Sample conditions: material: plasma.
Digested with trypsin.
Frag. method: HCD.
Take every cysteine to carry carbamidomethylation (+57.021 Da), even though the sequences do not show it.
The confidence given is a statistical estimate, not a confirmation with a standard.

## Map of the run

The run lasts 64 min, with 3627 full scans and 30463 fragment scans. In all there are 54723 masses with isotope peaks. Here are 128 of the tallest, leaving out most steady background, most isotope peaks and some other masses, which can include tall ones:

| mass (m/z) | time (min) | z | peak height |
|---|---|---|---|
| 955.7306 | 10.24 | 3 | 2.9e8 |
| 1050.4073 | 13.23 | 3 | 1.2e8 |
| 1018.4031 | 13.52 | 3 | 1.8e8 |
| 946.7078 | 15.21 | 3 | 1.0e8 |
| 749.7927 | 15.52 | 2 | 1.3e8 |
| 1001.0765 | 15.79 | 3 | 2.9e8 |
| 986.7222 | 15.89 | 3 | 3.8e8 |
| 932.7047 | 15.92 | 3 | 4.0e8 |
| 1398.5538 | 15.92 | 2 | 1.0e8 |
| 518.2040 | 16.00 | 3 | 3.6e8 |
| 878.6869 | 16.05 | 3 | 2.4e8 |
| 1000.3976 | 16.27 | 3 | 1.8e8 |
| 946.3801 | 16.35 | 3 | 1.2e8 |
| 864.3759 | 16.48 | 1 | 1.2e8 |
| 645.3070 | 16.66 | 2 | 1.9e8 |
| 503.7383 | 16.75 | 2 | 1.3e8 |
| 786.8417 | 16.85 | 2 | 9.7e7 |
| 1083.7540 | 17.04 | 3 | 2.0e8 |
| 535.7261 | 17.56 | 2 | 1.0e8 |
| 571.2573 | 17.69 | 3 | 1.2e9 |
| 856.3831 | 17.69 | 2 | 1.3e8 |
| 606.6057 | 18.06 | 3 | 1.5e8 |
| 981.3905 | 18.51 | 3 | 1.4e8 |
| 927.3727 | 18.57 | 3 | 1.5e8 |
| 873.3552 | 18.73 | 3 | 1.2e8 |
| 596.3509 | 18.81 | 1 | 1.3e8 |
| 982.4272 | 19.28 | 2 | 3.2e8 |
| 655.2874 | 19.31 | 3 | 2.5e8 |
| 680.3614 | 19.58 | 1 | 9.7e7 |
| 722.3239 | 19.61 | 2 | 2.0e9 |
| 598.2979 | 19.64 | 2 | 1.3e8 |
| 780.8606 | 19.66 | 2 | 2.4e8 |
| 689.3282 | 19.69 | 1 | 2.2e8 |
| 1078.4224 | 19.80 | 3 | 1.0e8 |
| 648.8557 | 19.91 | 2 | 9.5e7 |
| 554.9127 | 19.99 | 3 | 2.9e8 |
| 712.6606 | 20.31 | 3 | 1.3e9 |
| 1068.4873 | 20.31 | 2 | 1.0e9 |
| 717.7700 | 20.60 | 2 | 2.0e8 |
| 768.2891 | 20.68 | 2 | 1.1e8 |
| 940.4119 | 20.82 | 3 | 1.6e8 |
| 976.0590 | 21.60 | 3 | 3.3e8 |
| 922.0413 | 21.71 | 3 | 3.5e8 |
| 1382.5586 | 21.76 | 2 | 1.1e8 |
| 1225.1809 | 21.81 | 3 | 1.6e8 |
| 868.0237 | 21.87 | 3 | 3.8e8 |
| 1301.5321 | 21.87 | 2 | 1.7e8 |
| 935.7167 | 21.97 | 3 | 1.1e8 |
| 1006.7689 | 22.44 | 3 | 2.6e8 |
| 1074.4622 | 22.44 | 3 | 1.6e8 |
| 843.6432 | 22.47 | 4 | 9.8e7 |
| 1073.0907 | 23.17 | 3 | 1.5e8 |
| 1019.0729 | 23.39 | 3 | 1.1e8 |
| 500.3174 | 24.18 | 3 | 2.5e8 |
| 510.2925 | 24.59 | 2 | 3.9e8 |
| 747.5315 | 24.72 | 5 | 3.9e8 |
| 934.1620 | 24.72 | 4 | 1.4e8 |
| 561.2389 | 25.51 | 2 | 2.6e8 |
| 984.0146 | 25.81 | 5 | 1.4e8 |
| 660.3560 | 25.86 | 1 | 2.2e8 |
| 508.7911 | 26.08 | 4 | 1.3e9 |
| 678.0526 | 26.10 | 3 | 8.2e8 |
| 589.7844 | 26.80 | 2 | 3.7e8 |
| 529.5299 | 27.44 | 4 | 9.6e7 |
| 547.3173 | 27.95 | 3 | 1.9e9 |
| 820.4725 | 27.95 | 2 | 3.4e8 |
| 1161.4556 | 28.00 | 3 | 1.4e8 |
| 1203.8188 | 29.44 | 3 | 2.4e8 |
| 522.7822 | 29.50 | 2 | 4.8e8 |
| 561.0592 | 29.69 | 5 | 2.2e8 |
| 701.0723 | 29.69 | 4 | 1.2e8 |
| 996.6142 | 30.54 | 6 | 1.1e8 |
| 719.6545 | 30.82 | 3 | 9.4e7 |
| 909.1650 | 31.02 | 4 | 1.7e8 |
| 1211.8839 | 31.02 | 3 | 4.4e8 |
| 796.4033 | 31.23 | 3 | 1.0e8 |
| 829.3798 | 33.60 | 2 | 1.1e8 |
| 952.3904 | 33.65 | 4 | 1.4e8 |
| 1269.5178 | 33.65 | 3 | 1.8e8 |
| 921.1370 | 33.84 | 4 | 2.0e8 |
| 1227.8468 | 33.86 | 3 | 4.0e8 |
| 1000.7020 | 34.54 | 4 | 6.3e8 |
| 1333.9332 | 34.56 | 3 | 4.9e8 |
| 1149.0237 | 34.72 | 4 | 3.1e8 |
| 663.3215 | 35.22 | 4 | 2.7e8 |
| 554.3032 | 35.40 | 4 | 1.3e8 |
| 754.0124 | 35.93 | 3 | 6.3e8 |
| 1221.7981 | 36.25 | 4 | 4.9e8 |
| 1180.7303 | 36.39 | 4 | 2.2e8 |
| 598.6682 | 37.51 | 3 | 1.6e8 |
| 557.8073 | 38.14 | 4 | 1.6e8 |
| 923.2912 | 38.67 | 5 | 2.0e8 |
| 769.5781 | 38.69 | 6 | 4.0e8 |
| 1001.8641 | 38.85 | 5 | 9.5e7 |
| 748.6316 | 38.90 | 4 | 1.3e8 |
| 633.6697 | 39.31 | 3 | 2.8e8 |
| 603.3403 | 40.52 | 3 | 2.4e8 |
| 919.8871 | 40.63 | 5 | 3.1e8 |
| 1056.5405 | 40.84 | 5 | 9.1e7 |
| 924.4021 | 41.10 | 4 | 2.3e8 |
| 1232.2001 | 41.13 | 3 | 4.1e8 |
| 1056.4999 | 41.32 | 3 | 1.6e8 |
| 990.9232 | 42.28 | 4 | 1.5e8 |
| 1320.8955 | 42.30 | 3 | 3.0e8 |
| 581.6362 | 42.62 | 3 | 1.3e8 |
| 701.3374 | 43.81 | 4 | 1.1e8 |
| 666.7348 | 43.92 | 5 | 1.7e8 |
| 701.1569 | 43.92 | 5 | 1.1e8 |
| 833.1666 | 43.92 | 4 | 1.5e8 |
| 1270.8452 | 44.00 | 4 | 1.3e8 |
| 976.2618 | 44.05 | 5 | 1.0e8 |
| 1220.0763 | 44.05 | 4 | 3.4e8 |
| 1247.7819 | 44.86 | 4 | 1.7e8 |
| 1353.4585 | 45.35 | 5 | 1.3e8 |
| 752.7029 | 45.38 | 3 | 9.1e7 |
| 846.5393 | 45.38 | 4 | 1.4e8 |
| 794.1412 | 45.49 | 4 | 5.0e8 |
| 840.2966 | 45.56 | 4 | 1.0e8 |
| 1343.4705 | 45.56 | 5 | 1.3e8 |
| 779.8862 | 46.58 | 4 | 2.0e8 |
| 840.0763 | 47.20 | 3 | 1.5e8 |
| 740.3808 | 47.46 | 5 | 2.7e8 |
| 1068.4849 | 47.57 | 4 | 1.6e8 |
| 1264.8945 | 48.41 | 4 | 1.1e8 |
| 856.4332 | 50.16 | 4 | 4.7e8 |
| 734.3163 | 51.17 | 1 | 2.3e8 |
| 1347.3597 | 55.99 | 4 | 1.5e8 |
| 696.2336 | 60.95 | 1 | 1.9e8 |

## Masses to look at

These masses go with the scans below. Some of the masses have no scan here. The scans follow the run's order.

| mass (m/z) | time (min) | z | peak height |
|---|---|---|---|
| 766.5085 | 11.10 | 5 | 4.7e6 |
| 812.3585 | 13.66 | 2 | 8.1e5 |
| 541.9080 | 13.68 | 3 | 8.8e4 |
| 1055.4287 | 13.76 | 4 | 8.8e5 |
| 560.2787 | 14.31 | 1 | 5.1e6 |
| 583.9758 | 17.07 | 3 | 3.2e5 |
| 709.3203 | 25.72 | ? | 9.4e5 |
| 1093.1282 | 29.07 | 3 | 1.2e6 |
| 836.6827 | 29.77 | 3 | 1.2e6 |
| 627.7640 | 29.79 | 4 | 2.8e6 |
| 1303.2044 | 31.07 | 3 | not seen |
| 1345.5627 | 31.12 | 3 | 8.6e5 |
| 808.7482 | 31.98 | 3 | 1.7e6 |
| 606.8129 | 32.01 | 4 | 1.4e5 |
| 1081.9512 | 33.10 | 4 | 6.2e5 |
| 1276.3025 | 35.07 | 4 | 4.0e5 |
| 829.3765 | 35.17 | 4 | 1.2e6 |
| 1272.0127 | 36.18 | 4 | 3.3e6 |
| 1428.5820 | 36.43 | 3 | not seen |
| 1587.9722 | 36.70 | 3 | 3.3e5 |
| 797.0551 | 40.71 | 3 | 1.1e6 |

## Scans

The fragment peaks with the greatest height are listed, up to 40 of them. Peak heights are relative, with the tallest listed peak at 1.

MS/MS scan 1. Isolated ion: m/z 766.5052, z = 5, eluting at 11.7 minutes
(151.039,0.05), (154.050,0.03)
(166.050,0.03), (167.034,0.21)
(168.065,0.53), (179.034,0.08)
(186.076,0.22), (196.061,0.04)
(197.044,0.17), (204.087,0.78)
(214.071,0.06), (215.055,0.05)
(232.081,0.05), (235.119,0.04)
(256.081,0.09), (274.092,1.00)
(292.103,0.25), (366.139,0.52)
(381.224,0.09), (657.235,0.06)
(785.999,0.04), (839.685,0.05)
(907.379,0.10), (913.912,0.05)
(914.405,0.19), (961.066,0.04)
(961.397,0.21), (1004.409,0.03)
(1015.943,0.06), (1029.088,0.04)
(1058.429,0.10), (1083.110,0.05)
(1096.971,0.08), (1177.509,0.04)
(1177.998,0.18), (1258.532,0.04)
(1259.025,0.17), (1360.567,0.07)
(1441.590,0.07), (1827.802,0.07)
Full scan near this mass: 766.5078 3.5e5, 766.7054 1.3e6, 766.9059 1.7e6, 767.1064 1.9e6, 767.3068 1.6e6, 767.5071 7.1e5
Ion assignments: no ion series assigned
Best hit: no reliable match

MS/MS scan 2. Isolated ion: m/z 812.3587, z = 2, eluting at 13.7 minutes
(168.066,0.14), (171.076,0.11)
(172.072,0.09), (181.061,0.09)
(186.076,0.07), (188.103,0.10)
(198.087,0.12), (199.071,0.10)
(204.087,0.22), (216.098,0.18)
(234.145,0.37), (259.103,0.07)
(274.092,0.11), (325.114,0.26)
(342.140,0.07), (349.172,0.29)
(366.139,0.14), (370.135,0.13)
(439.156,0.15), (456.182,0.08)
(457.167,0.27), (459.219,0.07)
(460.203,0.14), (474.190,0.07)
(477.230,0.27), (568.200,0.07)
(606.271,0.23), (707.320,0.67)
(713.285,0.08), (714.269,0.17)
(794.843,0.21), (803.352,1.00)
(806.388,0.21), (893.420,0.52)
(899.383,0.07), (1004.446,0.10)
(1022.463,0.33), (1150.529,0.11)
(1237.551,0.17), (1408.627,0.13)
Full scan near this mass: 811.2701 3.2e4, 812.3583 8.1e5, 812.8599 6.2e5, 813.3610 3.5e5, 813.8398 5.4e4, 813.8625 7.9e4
Ion assignments:
| m/z | ion |
|---|---|
| 172.072 | internal-GN |
| 188.103 | a2 |
| 198.087 | b2-H2O |
| 199.071 | b2-NH3 |
| 216.098 | b2 |
| 234.145 | y2 |
| 259.103 | internal-SGN |
| 349.172 | y3 |
| 370.135 | b4-NH3 |
| 456.182 | b5-H2O |
| 457.167 | b5-NH3 |
| 459.219 | y4-H2O |
| 460.203 | y4-NH3 |
| 474.190 | b5 |
| 477.230 | y4 |
| 606.271 | y5 |
| 707.320 | y6 |
| 713.285 | b7-H2O |
| 714.269 | b7-NH3 |
| 803.352 | parent-H2O++ |
| 806.388 | y7 |
| 893.420 | y8 |
| 899.383 | b9-H2O |
| 1004.446 | y9-H2O |
| 1022.463 | y9 |
| 1150.529 | y10 |
| 1237.551 | y11 |
| 1408.627 | y13 |
Best hit: QSGNSQESVTEQDSK (0.99)

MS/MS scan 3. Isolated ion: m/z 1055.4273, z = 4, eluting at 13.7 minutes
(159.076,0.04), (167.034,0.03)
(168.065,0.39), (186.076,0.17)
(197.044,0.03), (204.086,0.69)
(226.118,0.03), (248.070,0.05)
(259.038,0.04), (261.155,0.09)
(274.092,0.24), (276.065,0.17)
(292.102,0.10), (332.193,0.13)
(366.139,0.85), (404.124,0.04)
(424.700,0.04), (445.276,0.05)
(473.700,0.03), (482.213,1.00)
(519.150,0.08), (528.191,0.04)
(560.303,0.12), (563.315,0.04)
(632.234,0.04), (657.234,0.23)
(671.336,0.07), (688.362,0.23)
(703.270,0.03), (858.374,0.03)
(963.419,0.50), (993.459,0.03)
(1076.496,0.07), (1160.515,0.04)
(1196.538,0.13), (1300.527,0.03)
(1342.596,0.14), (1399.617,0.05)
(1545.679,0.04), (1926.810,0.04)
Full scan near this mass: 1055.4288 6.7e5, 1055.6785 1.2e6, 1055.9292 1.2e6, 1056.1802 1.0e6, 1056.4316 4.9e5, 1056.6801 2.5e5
Ion assignments: no ion series assigned
Best hit: no reliable match

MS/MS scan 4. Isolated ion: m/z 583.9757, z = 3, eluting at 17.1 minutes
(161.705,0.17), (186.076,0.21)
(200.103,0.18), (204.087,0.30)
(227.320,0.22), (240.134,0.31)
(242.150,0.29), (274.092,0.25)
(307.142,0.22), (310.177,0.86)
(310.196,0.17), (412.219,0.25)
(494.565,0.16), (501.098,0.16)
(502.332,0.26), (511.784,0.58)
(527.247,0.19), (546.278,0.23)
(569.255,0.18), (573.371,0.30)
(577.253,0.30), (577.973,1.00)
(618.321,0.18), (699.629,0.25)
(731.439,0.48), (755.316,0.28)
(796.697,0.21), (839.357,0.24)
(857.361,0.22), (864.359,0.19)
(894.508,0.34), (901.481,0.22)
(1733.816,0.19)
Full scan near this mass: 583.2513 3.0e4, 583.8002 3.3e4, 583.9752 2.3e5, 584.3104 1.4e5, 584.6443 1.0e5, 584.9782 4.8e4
Ion assignments:
| m/z | ion |
|---|---|
| 240.134 | b2-H2O |
| 242.150 | internal-AAV |
| 502.332 | y5 |
| 511.784 | y10++ |
| 573.371 | y6 |
| 577.973 | parent-H2O+++ |
| 731.439 | y8 |
| 894.508 | y9 |
Best hit: EKAEAQAQYSAAVAKGK (0.90)

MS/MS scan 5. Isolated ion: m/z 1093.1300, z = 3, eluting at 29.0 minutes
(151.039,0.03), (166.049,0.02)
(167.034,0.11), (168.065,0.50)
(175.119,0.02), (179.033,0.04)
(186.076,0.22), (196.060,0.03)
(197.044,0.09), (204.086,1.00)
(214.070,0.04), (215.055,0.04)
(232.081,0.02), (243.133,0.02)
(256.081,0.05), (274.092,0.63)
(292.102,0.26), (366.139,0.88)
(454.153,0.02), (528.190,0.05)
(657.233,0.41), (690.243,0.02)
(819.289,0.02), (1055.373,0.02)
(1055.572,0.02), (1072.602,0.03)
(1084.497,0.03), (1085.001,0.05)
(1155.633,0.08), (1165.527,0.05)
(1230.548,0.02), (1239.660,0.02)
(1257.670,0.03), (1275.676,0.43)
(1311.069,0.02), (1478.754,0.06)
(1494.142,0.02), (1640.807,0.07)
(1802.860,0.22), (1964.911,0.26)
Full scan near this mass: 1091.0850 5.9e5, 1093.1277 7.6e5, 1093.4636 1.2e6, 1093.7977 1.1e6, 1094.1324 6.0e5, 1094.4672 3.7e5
Ion assignments:
| m/z | ion |
|---|---|
| 168.065 | HexNAc-2H2O |
| 175.119 | y1 |
| 186.076 | HexNAc-H2O |
| 204.086 | HexNAc |
| 243.133 | b2 |
| 274.092 | NeuAc-H2O |
| 292.102 | NeuAc |
| 366.139 | HexHexNAc |
| 528.190 | Hex2HexNAc |
| 657.233 | HexHexNAcNeuAc |
| 1072.602 | Y0 |
| 1275.676 | Y1 |
| 1478.754 | Y2 |
| 1640.807 | Y3 |
| 1802.860 | Y4 |
| 1964.911 | Y5 |
Best hit: ELLETVVN(HexNAc4Hex5NeuAc2)R (0.90)

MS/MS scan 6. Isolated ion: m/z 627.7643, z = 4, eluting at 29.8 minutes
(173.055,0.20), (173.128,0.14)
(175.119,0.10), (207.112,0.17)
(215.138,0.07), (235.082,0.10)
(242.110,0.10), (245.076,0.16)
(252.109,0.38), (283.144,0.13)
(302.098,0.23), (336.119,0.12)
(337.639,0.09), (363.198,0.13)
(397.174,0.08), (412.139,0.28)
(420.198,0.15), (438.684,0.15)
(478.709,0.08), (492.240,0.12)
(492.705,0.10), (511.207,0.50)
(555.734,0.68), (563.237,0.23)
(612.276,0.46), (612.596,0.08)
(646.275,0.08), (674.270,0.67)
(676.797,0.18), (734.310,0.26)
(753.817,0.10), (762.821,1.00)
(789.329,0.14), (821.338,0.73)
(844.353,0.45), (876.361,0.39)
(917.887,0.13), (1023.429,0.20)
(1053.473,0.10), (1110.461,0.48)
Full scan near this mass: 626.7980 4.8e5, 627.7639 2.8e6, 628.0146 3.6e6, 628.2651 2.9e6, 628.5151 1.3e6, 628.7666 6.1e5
Ion assignments:
| m/z | ion |
|---|---|
| 173.055 | internal-GD |
| 175.119 | y1 |
| 235.082 | b2-NH3 |
| 245.076 | internal-DE |
| 252.109 | b2 |
| 302.098 | internal-GDE |
| 336.119 | internal-YGD |
| 337.639 | b5++ |
| 363.198 | y3 |
| 412.139 | b3 |
| 438.684 | y7++ |
| 492.240 | y4 |
| 492.705 | b7++ |
| 511.207 | b4 |
| 555.734 | y9++ |
| 563.237 | y14+++ |
| 612.276 | y10++ |
| 646.275 | a5 |
| 674.270 | b5 |
| 676.797 | y11++ |
| 734.310 | y12++ |
| 753.817 | y13-H2O++ |
| 762.821 | y13++ |
| 789.329 | y6 |
| 821.338 | b6 |
| 844.353 | y14++ |
| 876.361 | y7 |
| 917.887 | y15++ |
| 1023.429 | y8 |
| 1110.461 | y9 |
Best hit: NHCVYFYGDEISFSCHETSR (0.99)

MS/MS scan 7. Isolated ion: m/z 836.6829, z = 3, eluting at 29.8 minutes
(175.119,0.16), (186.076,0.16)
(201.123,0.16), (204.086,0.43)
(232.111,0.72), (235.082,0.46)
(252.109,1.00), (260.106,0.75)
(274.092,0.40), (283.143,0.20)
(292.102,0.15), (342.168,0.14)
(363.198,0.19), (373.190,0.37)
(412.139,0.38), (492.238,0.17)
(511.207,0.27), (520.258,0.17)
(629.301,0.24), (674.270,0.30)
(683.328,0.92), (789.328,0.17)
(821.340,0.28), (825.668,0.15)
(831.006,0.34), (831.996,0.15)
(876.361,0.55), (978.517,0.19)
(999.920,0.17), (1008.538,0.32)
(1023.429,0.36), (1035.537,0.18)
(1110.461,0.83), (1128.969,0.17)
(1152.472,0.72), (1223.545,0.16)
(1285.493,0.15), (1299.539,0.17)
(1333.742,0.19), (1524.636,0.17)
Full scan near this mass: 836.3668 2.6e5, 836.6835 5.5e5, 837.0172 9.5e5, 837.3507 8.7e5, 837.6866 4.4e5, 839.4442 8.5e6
The same neutral mass as scan 6, in a different charge state and at about the same time. The peaks in common include that scan's b6, y1, y3, y4, y6, y7, y8 and y9.
Ion assignments:
| m/z | ion |
|---|---|
| 175.119 | y1 |
| 201.123 | internal-IS |
| 232.111 | internal-CV-CO |
| 235.082 | b2-NH3 |
| 252.109 | b2 |
| 260.106 | internal-CV |
| 363.198 | y3 |
| 412.139 | b3 |
| 492.238 | y4 |
| 511.207 | b4 |
| 629.301 | y5 |
| 674.270 | b5 |
| 789.328 | y6 |
| 821.340 | b6 |
| 831.006 | parent-NH3+++ |
| 876.361 | y7 |
| 1023.429 | y8 |
| 1110.461 | y9 |
| 1128.969 | y18++ |
| 1223.545 | y10 |
| 1285.493 | b10 |
| 1524.636 | y13 |
Best hit: NHCVYFYGDEISFSCHETSR (0.99)

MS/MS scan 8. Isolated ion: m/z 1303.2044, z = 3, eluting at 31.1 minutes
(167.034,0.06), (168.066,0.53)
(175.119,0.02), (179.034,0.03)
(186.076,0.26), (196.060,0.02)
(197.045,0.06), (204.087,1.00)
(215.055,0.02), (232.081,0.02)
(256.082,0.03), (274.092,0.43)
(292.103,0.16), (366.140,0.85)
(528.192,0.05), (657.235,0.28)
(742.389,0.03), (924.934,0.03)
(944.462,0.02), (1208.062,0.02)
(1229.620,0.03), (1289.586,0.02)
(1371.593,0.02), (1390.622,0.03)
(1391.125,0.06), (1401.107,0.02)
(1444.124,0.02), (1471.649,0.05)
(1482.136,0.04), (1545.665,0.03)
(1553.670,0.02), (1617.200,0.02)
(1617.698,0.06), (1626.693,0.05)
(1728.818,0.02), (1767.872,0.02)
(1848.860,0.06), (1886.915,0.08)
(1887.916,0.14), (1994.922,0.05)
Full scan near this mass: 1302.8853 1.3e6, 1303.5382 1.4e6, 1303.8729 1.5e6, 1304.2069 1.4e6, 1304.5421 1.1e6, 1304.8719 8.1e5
Ion assignments: no ion series assigned
Best hit: unassigned

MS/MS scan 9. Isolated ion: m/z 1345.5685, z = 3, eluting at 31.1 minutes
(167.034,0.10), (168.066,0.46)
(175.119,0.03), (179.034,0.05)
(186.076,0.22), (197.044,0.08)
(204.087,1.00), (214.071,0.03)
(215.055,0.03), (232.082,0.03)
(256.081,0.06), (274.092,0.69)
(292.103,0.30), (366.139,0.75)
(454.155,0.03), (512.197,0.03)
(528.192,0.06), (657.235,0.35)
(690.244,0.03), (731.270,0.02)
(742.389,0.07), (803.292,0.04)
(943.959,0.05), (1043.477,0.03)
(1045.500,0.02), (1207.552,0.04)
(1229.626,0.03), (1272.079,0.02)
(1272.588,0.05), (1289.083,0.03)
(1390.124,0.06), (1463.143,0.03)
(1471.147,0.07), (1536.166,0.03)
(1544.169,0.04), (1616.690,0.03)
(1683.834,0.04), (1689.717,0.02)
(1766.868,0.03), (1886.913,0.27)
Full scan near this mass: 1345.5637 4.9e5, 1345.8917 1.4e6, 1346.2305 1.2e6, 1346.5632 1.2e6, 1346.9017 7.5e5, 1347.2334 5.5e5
Ion assignments:
| m/z | ion |
|---|---|
| 168.066 | HexNAc-2H2O |
| 175.119 | y1 |
| 186.076 | HexNAc-H2O |
| 204.087 | HexNAc |
| 274.092 | NeuAc-H2O |
| 292.103 | NeuAc |
| 366.139 | HexHexNAc |
| 512.197 | HexHexNAcFuc |
| 528.192 | Hex2HexNAc |
| 657.235 | HexHexNAcNeuAc |
| 742.389 | y5 |
| 943.959 | Y1++ |
| 1043.477 | y8 |
| 1045.500 | Y2++ |
| 1207.552 | Y4++ |
| 1272.588 | y10 |
| 1683.834 | Y0 |
| 1886.913 | Y1 |
Best hit: LAN(HexNAc4Hex5Fuc1NeuAc2)LTQGEDQYYLR (0.90)

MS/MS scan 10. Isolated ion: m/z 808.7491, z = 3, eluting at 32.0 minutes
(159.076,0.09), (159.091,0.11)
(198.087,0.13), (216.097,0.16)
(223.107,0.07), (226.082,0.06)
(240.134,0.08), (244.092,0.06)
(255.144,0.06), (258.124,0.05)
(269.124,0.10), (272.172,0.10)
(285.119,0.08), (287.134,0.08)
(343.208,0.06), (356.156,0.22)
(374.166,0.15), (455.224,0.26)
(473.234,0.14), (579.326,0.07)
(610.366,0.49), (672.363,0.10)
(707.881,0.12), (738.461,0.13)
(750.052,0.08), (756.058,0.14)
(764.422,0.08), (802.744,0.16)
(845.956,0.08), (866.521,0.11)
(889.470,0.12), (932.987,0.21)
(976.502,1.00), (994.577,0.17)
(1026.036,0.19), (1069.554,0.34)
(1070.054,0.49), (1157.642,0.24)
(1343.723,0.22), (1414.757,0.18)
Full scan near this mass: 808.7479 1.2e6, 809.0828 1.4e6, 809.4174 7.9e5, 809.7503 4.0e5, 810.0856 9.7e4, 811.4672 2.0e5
Ion assignments:
| m/z | ion |
|---|---|
| 159.076 | b2 |
| 159.091 | imm W |
| 198.087 | internal-SQ-H2O |
| 216.097 | internal-SQ |
| 255.144 | y2-NH3 |
| 258.124 | internal-AW |
| 269.124 | b3-H2O |
| 272.172 | y2 |
| 287.134 | b3 |
| 343.208 | y3 |
| 356.156 | b4-H2O |
| 374.166 | b4 |
| 455.224 | b5-H2O |
| 473.234 | b5 |
| 579.326 | y10++ |
| 610.366 | y6 |
| 672.363 | y11++ |
| 707.881 | y12++ |
| 738.461 | y7 |
| 756.058 | y20+++ |
| 764.422 | y13++ |
| 802.744 | parent-H2O+++ |
| 845.956 | y14++ |
| 866.521 | y8 |
| 889.470 | y15++ |
| 932.987 | y16++ |
| 976.502 | y17++ |
| 994.577 | y9 |
| 1026.036 | y18++ |
| 1069.554 | y19++ |
| 1070.054 | y19++ M+1 |
| 1157.642 | y10 |
| 1343.723 | y11 |
| 1414.757 | y12 |
Best hit: ASQSVSSSYLAWYQQKPGLAPR (0.99)

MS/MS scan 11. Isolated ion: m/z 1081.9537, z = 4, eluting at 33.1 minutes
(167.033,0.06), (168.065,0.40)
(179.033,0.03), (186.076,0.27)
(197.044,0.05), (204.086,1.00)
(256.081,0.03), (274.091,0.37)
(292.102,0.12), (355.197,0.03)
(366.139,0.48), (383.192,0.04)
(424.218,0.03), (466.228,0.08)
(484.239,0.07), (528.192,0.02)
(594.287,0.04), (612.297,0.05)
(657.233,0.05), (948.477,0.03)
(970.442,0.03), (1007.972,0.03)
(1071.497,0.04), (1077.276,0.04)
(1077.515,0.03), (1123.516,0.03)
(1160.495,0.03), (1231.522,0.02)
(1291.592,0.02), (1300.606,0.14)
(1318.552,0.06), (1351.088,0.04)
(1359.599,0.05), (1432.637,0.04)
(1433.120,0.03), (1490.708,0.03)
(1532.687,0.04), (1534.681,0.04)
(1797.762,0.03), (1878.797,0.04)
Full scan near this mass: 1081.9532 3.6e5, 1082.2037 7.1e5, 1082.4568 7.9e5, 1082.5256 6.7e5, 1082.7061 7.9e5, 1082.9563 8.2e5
Ion assignments: no ion series assigned
Best hit: not identified

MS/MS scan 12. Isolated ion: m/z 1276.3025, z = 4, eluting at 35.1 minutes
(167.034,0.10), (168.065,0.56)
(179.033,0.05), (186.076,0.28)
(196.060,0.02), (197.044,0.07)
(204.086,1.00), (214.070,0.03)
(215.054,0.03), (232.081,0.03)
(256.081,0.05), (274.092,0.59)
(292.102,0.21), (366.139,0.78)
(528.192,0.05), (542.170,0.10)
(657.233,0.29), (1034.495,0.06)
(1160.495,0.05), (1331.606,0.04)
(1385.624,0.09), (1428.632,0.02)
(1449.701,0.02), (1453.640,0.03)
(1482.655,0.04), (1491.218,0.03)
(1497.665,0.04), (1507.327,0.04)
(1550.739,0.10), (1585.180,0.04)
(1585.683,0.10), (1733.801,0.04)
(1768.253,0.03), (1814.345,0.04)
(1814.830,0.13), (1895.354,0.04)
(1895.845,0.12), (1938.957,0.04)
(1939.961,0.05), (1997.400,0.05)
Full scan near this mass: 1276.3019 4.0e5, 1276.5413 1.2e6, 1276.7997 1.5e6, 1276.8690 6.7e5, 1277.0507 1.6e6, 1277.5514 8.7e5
Ion assignments: no ion series assigned
Best hit: not identified

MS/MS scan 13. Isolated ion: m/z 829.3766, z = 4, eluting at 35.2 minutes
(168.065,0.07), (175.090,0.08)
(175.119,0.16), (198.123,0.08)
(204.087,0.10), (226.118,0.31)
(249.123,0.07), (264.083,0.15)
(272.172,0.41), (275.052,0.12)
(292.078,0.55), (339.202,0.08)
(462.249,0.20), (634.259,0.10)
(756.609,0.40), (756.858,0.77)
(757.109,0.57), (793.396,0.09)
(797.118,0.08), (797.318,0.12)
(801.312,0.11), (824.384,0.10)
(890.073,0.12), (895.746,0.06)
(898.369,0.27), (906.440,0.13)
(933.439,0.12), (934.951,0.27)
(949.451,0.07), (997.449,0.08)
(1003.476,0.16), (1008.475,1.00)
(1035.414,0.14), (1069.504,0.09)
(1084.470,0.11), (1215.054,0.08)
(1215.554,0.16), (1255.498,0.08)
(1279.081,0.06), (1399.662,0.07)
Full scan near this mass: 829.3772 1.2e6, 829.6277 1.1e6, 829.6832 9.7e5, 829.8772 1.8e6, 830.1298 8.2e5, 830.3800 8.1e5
Ion assignments:
| m/z | ion |
|---|---|
| 175.119 | y1 |
| 198.123 | internal-PQ-CO |
| 226.118 | internal-PQ |
| 264.083 | a2 |
| 292.078 | b2 |
| 339.202 | internal-PQL |
| 462.249 | y4 |
| 756.609 | y26++++ |
| 756.858 | y26++++ M+1 |
| 757.109 | y26++++ M+2 |
| 793.396 | y14++ |
| 895.746 | y23+++ |
| 906.440 | y16++ |
| 933.439 | y24+++ |
| 934.951 | y17++ |
| 1003.476 | y18++ |
| 1008.475 | y26+++ |
| 1215.054 | y21++ |
| 1215.554 | y21++ M+1 |
| 1279.081 | y22++ |
| 1399.662 | y24++ |
Best hit: MCPQLQQYEMHGPEGLRVGFYESDVMGR (0.90)
Probably mixed in: HSGEENFYAYGFSVTYSCDPR (3+, m/z 829.35): y2 272.172, y5 634.259, b7 801.312, y7 898.369, b9 1035.414, y9 1084.470, b11 1255.498

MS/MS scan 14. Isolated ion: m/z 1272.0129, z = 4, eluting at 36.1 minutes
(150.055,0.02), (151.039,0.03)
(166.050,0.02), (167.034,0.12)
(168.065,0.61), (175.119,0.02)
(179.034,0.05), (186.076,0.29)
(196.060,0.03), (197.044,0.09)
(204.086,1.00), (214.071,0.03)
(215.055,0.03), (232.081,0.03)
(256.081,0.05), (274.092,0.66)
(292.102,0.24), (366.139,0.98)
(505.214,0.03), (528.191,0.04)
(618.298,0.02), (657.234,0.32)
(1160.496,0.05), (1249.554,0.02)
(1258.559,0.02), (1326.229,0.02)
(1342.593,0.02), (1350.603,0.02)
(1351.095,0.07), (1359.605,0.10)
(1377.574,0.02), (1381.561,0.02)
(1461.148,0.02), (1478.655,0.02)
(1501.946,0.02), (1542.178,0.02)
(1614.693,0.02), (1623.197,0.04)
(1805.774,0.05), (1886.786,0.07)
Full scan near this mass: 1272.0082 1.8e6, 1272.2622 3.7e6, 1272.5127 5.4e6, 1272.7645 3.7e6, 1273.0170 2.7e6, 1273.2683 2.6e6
Ion assignments: no ion series assigned
Best hit: not identified

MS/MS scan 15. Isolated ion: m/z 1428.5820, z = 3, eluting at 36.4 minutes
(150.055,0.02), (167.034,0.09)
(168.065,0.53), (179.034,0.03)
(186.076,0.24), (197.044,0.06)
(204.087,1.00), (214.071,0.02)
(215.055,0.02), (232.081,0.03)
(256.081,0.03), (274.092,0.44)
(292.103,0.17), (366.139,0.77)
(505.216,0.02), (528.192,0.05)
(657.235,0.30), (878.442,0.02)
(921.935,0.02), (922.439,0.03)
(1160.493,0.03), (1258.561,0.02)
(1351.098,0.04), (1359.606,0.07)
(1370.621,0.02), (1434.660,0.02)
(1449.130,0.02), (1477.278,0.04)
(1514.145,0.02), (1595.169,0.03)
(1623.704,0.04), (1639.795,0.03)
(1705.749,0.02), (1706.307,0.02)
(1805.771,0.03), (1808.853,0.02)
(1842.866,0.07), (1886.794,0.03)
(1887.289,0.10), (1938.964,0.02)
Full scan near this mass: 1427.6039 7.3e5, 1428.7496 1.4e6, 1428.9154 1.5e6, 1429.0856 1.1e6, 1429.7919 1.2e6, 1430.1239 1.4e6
Ion assignments: no ion series assigned
Best hit: unidentified

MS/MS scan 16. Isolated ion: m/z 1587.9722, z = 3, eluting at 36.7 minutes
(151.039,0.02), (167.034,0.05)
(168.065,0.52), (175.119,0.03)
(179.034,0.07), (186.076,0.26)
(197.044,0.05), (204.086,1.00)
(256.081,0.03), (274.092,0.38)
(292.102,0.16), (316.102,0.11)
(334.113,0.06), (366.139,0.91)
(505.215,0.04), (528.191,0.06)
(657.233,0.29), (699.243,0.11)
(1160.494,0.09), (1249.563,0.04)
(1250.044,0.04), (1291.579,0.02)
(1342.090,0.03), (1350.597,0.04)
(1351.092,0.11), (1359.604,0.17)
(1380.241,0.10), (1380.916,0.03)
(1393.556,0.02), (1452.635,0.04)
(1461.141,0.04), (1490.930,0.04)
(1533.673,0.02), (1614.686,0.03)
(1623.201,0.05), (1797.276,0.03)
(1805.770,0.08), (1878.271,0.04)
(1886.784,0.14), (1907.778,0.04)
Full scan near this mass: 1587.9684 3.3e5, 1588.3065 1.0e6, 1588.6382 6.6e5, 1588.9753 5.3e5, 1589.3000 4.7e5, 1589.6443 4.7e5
Ion assignments: no ion series assigned
Best hit: unassigned

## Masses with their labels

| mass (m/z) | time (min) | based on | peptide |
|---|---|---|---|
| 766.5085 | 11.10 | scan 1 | unassigned |
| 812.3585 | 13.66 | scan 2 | QSGNSQESVTEQDSK |
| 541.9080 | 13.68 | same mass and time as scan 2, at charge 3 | QSGNSQESVTEQDSK |
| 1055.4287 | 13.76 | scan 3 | unassigned |
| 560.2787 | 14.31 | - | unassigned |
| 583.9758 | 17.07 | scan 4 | EKAEAQAQYSAAVAKGK |
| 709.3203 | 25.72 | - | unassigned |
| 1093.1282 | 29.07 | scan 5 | ELLETVVN(HexNAc4Hex5NeuAc2)R |
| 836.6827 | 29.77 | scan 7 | NHCVYFYGDEISFSCHETSR |
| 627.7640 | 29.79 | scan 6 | NHCVYFYGDEISFSCHETSR |
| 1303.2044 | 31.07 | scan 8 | unassigned |
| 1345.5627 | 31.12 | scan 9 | LAN(HexNAc4Hex5Fuc1NeuAc2)LTQGEDQYYLR |
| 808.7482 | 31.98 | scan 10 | ASQSVSSSYLAWYQQKPGLAPR |
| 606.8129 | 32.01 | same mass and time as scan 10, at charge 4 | ASQSVSSSYLAWYQQKPGLAPR |
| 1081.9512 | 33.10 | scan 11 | unassigned |
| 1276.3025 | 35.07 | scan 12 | unassigned |
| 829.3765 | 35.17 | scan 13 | MCPQLQQYEMHGPEGLRVGFYESDVMGR |
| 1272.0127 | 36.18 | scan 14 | unassigned |
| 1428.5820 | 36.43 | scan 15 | unassigned |
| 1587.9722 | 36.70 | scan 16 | unassigned |
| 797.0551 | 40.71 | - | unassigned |